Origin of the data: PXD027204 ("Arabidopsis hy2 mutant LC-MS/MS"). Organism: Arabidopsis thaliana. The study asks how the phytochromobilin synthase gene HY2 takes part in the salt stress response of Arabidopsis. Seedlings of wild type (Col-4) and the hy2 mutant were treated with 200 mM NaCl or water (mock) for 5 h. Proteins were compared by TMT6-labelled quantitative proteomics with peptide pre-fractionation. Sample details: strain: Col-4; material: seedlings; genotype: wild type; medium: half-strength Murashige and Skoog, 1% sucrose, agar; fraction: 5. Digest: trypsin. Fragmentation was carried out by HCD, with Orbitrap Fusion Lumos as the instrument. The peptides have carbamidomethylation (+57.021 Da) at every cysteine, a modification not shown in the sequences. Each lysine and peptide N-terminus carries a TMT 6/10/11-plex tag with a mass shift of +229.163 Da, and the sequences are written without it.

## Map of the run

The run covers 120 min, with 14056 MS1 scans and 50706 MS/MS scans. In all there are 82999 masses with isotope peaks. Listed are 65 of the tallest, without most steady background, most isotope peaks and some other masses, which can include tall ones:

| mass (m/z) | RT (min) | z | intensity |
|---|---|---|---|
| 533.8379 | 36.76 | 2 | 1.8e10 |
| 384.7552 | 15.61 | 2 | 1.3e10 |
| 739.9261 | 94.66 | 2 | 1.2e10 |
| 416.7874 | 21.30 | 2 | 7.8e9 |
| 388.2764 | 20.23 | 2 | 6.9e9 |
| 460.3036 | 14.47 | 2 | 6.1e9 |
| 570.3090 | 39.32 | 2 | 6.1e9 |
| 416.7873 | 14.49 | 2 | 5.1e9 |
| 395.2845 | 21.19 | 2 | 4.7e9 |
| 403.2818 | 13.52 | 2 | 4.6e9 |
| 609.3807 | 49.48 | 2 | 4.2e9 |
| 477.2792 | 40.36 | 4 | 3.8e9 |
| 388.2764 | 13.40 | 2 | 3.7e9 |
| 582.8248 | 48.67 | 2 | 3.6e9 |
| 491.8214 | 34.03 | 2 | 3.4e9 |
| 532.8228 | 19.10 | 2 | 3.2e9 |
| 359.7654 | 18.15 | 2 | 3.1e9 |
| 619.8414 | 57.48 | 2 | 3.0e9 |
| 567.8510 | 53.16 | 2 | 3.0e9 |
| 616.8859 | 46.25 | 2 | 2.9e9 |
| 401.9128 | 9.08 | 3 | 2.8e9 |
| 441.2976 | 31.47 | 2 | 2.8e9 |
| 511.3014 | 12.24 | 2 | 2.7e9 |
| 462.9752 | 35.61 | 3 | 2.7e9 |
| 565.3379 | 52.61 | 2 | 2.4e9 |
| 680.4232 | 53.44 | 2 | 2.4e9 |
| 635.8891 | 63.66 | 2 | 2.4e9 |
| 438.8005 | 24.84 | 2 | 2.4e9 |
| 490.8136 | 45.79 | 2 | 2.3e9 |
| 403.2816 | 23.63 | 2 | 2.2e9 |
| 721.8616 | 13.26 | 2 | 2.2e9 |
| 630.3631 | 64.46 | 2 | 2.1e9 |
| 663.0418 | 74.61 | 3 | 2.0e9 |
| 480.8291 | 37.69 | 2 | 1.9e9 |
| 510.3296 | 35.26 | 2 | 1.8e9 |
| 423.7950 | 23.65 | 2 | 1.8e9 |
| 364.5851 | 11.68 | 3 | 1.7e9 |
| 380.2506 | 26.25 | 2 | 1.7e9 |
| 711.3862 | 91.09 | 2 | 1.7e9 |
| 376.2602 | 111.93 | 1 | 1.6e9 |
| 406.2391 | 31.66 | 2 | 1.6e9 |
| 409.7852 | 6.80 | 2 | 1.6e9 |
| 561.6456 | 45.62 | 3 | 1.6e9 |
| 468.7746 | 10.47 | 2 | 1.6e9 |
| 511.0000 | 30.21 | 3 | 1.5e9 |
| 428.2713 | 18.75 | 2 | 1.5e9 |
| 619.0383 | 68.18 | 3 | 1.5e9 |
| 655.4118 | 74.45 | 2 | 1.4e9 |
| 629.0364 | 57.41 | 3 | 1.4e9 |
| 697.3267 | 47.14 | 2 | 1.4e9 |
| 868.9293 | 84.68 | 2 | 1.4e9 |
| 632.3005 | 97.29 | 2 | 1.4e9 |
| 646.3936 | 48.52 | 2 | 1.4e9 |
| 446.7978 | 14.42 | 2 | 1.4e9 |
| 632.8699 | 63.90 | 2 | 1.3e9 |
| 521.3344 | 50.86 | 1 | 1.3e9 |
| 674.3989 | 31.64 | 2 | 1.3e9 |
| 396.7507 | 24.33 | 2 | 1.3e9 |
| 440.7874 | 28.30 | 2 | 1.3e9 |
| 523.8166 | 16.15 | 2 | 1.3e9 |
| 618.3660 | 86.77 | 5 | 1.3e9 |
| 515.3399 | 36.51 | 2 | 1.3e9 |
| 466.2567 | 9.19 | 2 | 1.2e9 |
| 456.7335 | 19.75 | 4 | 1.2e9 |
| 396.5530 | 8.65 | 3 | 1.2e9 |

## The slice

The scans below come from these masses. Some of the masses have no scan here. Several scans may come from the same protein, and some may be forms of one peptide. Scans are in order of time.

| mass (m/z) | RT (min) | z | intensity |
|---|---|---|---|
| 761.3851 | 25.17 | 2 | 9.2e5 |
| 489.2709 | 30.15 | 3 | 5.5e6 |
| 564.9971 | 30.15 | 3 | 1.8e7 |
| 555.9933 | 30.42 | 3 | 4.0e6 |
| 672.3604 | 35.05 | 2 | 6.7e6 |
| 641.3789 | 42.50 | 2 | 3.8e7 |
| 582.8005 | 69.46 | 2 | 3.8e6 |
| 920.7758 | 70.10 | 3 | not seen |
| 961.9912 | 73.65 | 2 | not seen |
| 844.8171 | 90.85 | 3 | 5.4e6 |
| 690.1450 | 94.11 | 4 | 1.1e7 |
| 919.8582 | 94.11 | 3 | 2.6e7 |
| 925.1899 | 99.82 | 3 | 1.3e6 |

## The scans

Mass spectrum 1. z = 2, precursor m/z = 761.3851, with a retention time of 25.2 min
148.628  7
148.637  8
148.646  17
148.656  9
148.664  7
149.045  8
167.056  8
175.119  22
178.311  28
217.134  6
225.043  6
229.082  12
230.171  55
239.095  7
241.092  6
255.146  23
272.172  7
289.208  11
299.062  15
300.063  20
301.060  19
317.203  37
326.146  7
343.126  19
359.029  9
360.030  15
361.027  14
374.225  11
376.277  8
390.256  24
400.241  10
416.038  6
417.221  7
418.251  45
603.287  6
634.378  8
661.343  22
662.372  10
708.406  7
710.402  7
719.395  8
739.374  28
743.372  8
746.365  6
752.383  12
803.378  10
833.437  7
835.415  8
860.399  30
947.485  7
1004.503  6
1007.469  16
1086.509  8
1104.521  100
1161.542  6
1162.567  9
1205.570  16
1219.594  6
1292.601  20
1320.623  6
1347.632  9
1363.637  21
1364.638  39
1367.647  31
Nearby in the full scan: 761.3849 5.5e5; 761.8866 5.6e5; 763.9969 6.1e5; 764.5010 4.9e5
Peak assignments:
ion	m/z
y1	175.119
cleaved tag	230.171
a1	289.208
b1	317.203
a2	390.256
b2-H2O	400.241
y4	417.221
b2	418.251
y14²⁺	603.287
a4	634.378
b4	662.372
b5	719.395
precursor-H2O²⁺	752.383
y10	803.378
b7	833.437
y11	860.399
b9	947.485
b10	1004.503
y12	1007.469
y13-H2O	1086.509
y13	1104.521
b12	1162.567
y14	1205.570
b13	1219.594
Leading candidate: STPFGGGGGGTGGQR
ID confidence: high

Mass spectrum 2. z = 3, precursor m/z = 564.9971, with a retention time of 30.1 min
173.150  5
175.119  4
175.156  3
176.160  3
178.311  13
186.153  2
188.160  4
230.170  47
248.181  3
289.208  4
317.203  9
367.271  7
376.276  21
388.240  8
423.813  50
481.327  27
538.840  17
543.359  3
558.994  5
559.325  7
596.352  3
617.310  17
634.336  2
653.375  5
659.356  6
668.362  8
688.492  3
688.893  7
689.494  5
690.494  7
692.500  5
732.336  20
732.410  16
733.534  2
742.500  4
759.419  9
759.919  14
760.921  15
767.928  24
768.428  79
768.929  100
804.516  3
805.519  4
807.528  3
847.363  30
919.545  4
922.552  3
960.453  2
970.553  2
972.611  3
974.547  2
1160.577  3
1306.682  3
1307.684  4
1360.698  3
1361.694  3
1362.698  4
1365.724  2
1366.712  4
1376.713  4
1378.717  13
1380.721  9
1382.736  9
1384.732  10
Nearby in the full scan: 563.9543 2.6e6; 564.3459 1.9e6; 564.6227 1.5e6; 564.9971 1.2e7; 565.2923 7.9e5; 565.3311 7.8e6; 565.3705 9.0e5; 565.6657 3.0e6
Peak assignments:
ion	m/z
cleaved tag	230.170
a1	289.208
b1	317.203
y2²⁺	367.271
y1	376.276
b2	388.240
y3²⁺	423.813
y4²⁺	481.327
y5²⁺	538.840
precursor-H2O³⁺	558.994
precursor-NH3³⁺	559.325
y6²⁺	596.352
b4	617.310
y7²⁺	653.375
b8²⁺	659.356
y8²⁺	688.893
b5	732.336
y2	733.534
b6	847.363
b7	960.453
Leading candidate: SANDDDLKK
ID confidence: high

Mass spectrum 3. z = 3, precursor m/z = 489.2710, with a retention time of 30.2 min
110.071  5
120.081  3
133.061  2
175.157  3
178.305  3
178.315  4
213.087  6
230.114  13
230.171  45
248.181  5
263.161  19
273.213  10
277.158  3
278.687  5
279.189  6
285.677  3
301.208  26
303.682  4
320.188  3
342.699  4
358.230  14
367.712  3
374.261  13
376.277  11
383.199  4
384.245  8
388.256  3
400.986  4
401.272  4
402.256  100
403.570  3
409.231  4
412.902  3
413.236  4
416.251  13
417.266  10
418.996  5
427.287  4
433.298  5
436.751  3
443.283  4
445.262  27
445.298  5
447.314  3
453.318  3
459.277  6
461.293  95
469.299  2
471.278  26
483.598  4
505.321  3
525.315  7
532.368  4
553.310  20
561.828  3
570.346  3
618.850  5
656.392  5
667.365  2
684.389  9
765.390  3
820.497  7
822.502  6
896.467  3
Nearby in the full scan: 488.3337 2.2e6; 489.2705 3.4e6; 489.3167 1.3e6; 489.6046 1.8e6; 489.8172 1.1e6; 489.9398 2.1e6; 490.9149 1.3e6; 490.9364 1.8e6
Peak assignments:
ion	m/z
imm. H	110.071
y1	133.061
y2-NH3	213.087
y2	230.114
cleaved tag	230.171
b2²⁺	277.158
y4-NH3²⁺	342.699
b4²⁺	383.199
a1	388.256
b1	416.251
precursor-NH3³⁺	483.598
a2	525.315
b2	553.310
b5²⁺	561.828
b6²⁺	618.850
y4-NH3	684.389
b4	765.390
y6-NH3	896.467
Leading candidate: WHPDKNPN
ID confidence: high

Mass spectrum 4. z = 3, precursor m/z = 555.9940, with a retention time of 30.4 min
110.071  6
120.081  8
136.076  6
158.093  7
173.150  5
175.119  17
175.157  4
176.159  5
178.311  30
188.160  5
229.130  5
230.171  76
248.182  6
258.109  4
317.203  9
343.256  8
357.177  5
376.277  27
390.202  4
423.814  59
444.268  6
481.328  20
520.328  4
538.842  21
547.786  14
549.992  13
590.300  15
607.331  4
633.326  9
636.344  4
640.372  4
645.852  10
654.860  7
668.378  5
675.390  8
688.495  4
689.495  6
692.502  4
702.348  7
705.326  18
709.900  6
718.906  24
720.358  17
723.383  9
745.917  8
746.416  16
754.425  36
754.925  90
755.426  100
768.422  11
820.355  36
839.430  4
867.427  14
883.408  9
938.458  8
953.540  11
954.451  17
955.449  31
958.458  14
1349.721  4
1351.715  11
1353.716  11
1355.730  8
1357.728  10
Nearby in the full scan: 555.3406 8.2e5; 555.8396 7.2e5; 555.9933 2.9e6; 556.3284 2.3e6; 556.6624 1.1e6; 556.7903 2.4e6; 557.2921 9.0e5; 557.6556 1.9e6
Peak assignments:
ion	m/z
cleaved tag	230.171
b1	317.203
y1	376.277
y3²⁺	423.814
y4²⁺	481.328
y5²⁺	538.842
precursor-H2O³⁺	549.992
b4	590.300
b8²⁺	645.852
y8²⁺	675.390
b5	705.326
b6	820.355
Leading candidate: SASDDDLKK
ID confidence: high
Looks chimeric with: CSGVSFAR (2+), giving y1 175.119, b4 633.326, y6 636.344, b5 720.358, y7 723.383, b6 867.427, b7 938.458

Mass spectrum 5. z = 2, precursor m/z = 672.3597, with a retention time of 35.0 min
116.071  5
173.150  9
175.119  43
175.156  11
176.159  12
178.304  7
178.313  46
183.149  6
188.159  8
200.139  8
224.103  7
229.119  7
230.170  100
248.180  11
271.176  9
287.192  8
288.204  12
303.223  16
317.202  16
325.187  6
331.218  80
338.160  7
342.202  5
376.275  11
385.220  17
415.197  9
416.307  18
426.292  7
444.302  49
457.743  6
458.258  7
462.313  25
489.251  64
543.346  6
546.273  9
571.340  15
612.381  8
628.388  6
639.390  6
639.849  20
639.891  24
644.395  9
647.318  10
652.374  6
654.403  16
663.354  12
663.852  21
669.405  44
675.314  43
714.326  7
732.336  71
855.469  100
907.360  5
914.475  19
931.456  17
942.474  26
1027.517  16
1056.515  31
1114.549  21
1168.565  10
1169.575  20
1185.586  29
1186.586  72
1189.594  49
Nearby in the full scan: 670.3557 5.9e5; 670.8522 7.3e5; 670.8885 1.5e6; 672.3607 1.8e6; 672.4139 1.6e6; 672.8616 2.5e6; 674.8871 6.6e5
Peak assignments:
ion	m/z
y1	175.119
cleaved tag	230.170
y2-NH3	271.176
y2	288.204
b1	317.202
PIN internal	325.187
y3-NH3	385.220
b3	489.251
b4	546.273
y5	612.381
a5	647.318
y6-NH3	652.374
precursor-H2O²⁺	663.354
precursor-NH3²⁺	663.852
y6	669.405
b5	675.314
b6-H2O	714.326
b6	732.336
y8	855.469
a8	914.475
b8	942.474
y10	1027.517
b9	1056.515
Leading candidate: SGDGEGPINIR
ID confidence: high

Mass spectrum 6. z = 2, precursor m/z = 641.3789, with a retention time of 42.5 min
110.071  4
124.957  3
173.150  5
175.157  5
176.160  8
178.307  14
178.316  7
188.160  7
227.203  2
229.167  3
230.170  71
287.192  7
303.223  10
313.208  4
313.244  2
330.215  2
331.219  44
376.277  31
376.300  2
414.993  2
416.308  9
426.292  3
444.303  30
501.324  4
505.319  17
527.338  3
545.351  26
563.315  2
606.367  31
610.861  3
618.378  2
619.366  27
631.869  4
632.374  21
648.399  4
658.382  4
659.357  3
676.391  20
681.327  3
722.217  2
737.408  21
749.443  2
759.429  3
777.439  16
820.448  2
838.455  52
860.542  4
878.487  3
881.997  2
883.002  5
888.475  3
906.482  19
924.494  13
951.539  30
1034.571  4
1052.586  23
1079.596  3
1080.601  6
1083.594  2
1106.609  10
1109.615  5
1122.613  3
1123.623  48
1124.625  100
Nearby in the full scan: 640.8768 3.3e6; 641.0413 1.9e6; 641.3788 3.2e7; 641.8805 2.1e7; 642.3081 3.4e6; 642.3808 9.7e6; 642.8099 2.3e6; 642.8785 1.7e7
Peak assignments:
ion	m/z
cleaved tag	230.170
a1	303.223
b1	331.219
y1	376.277
a2	416.308
b2-H2O	426.292
b2	444.303
y2	505.319
b3-H2O	527.338
b3	545.351
y3	606.367
precursor-H2O²⁺	632.374
a4	648.399
b4-H2O	658.382
b4	676.391
y4	737.408
a5	749.443
b5-H2O	759.429
b5	777.439
y5-H2O	820.448
y5	838.455
a6	878.487
b6-H2O	888.475
b6	906.482
y6	951.539
Leading candidate: TITMTEK
ID confidence: low
Close rivals: TLTMTEK (low)

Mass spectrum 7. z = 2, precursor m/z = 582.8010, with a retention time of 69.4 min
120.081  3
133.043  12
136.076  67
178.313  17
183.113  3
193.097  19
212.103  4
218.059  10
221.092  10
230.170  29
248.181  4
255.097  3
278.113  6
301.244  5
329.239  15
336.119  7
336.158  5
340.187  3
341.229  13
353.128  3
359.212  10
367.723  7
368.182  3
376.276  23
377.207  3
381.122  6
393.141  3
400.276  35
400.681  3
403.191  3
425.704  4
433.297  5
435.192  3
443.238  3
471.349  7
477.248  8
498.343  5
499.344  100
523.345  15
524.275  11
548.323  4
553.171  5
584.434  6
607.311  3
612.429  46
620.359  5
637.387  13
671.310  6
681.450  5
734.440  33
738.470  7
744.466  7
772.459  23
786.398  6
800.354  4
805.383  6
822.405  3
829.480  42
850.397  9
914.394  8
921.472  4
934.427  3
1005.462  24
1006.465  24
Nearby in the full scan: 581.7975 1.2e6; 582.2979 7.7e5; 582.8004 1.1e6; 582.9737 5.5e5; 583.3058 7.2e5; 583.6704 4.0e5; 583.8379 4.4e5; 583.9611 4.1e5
Peak assignments: no assignments
Leading candidate: no confident match
Several fragments fit a peptide of similar m/z: M(ox)FM(ox)ENVPNFK (3+), giving y1 376.276, y2 523.345, b2 524.275, y3 637.387, b3 671.310, y4 734.440, b4 800.354, b5 914.394

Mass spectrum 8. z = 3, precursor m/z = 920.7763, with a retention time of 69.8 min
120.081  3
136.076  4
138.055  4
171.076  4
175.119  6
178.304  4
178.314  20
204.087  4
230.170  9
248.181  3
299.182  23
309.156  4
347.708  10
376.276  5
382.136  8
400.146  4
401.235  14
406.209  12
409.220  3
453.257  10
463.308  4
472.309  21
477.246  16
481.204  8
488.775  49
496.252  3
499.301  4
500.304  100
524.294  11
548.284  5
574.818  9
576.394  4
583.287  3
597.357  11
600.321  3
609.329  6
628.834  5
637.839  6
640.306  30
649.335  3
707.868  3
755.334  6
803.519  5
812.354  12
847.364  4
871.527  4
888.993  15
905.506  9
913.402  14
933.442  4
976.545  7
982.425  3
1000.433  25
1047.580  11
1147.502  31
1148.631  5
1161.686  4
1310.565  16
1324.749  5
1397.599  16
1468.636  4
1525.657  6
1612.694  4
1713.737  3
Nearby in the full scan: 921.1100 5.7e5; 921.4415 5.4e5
Peak assignments:
ion	m/z
imm. F	120.081
imm. Y	136.076
y1	175.119
cleaved tag	230.170
PPN internal	309.156
b2	401.235
PPPN internal	406.209
y3	409.220
a3	472.309
PPPNA internal	477.246
y4	496.252
b3	500.304
PPPNAA internal	548.284
y5	583.287
b4	597.357
y6	640.306
y7	755.334
y8	812.354
b7	905.506
y9	913.402
b8	976.545
y10-H2O	982.425
y10	1000.433
b9	1047.580
y11	1147.502
b10	1148.631
y12	1310.565
y13	1397.599
y14	1468.636
y15	1525.657
y16	1612.694
y17	1713.737
Leading candidate: GNVPPPNAATSGASYFSTGDGSSSFR
ID confidence: high

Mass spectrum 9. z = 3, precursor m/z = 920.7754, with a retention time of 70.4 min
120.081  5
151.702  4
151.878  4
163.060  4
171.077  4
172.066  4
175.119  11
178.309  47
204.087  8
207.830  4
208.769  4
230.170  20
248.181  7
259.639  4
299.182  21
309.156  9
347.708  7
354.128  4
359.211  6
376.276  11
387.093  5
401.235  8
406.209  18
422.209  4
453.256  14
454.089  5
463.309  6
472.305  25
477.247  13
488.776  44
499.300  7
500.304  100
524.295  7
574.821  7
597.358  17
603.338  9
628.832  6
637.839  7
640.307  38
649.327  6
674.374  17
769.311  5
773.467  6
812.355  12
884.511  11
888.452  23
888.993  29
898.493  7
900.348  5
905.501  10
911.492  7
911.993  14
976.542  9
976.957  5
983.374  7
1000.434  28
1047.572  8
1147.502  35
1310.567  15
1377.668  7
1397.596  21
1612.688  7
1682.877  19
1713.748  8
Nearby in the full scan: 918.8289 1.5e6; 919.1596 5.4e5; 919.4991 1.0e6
Same precursor as scan 8. Recurring here: that scan's y6, y8, y10, y11, y12, y13, y16 and y17.
Peak assignments:
ion	m/z
imm. F	120.081
y1	175.119
cleaved tag	230.170
PPN internal	309.156
b2	401.235
PPPN internal	406.209
a3	472.305
PPPNA internal	477.247
b3	500.304
b4	597.358
y6	640.307
y8	812.355
b7	905.501
b8	976.542
y10	1000.434
b9	1047.572
y11	1147.502
y12	1310.567
y13	1397.596
y16	1612.688
y17	1713.748
Leading candidate: GNVPPPNAATSGASYFSTGDGSSSFR
ID confidence: high

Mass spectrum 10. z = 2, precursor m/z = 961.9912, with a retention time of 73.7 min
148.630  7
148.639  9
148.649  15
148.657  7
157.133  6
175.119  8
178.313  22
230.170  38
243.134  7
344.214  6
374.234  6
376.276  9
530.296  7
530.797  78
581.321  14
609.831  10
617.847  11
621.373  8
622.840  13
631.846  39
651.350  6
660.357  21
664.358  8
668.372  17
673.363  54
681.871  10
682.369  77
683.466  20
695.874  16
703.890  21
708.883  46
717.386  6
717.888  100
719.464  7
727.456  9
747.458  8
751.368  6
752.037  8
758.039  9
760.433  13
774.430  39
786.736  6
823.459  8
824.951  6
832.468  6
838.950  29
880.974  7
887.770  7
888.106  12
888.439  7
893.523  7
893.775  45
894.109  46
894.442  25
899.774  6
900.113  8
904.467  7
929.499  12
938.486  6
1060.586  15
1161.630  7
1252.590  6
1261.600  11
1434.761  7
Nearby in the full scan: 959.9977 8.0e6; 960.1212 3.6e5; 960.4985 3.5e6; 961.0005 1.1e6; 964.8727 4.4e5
Peak assignments: no assignments
Leading candidate: no confident match

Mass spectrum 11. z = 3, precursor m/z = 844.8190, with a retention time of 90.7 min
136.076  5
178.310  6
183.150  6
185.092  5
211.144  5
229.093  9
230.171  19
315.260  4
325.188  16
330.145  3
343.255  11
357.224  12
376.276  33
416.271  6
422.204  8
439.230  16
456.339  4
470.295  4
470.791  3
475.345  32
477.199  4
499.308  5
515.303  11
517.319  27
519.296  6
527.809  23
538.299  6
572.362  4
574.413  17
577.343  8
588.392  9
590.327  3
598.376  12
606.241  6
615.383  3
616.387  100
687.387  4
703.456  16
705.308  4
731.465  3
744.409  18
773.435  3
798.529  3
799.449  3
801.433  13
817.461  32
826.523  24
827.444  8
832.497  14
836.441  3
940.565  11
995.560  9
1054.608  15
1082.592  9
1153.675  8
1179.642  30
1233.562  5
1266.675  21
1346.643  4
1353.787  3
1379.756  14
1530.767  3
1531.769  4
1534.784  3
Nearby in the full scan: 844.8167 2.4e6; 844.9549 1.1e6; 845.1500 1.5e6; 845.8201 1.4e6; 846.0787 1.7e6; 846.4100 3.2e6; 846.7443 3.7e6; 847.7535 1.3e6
Peak assignments:
ion	m/z
imm. Y	136.076
PI-CO internal	183.150
SP internal	185.092
PI internal	211.144
NN internal	229.093
cleaved tag	230.171
PIN internal	325.188
y1	376.276
b2	416.271
PINN internal	439.230
y2	475.345
PSYE internal	477.199
b3-H2O	499.308
b3	517.319
PINNV internal	538.299
y3	574.413
a4	588.392
y8²⁺	590.327
b4-H2O	598.376
PSYEE internal	606.241
b4	616.387
y4	703.456
PSYEEV internal	705.308
a6	798.529
b6	826.523
y5	832.497
b7	940.565
y6	995.560
b8	1054.608
y7	1082.592
b9	1153.675
y8	1179.642
y9	1266.675
b11	1353.787
y10	1379.756
Leading candidate: SVTVPINNVISPSYEEVVK
ID confidence: high

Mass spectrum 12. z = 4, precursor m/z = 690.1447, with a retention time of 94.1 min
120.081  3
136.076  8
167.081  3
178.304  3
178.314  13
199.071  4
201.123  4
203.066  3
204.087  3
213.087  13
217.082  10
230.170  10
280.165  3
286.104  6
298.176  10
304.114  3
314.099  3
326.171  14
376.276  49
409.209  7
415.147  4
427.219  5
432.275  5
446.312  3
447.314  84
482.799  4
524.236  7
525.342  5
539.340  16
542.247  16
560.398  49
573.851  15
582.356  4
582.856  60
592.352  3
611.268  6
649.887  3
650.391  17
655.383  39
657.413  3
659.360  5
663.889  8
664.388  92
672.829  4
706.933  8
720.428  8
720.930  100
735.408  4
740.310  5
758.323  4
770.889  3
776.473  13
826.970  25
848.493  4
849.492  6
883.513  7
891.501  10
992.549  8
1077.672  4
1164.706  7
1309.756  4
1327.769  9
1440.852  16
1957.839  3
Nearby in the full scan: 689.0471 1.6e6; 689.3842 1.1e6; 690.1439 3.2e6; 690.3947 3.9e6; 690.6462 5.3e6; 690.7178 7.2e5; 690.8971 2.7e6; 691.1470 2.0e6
Peak assignments:
ion	m/z
imm. F	120.081
imm. Y	136.076
TD-H2O internal	199.071
LS internal	201.123
DS internal	203.066
PD internal	213.087
TD internal	217.082
cleaved tag	230.170
TDS-H2O internal	286.104
TDS internal	304.114
LPD internal	326.171
y1	376.276
PDLT internal	427.219
b3²⁺	432.275
y2	447.314
b4²⁺	482.799
b5²⁺	539.340
PDLTD internal	542.247
y3	560.398
b6-H2O²⁺	573.851
b6²⁺	582.856
b7-H2O²⁺	655.383
y10²⁺	659.360
b7²⁺	664.388
b8²⁺	720.930
y5	776.473
b10²⁺	826.970
b11²⁺	883.513
y6	891.501
y7	992.549
b5	1077.672
b6	1164.706
b7-H2O	1309.756
b7	1327.769
b8	1440.852
Leading candidate: KFETLSYLPDLTDSELAK
ID confidence: high

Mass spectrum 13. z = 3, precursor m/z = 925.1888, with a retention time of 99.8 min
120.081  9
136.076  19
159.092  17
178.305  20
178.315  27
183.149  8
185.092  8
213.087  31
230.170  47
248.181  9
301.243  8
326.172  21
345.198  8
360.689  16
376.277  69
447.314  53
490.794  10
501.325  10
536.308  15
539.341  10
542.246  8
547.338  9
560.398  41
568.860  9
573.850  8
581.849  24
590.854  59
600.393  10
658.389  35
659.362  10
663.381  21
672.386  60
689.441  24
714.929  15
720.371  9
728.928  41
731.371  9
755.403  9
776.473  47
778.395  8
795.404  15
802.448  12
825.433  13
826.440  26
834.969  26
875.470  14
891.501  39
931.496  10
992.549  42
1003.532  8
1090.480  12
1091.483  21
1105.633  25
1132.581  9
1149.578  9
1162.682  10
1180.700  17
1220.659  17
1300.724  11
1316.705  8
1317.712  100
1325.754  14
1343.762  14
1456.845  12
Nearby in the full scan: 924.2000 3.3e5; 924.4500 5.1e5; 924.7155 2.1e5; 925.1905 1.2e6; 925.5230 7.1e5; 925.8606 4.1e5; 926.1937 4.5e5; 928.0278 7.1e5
Peak assignments: no assignments
Leading candidate: not identified

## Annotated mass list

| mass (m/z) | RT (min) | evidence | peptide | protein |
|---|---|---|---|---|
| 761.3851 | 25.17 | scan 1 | STPFGGGGGGTGGQR | hypothetical protein (A0A178V4Q1) |
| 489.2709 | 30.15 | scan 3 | WHPDKNPN | hypothetical protein (A0A178V4Q1) |
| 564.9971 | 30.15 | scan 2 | SANDDDLKK | hypothetical protein (A0A178V4Q1) |
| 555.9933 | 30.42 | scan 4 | SASDDDLKK | a variant or close relative of hypothetical protein (A0A178V4Q1) |
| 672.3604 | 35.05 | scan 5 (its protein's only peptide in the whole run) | SGDGEGPINIR | YUP8H12R.39 (rests on one peptide) |
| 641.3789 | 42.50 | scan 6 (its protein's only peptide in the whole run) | TITMTEK (I or L uncertain) | MEC18.18 (rests on one peptide) |
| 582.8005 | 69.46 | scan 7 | unknown | - |
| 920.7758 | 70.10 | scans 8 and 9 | GNVPPPNAATSGASYFSTGDGSSSFR | hypothetical protein (A0A178V4Q1) |
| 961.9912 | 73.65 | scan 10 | unknown | - |
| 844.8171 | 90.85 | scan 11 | SVTVPINNVISPSYEEVVK | a variant or close relative of hypothetical protein (A0A178V4Q1) |
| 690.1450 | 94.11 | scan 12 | KFETLSYLPDLTDSELAK | RBCS-1A |
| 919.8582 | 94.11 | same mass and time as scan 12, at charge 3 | KFETLSYLPDLTDSELAK | RBCS-1A |
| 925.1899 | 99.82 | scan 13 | unknown | - |

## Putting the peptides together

- Scans 1, 2, 3, 4, 8, 9 and 11: 6 peptides of hypothetical protein (At4g28480, A0A178V4Q1) or of its close relatives.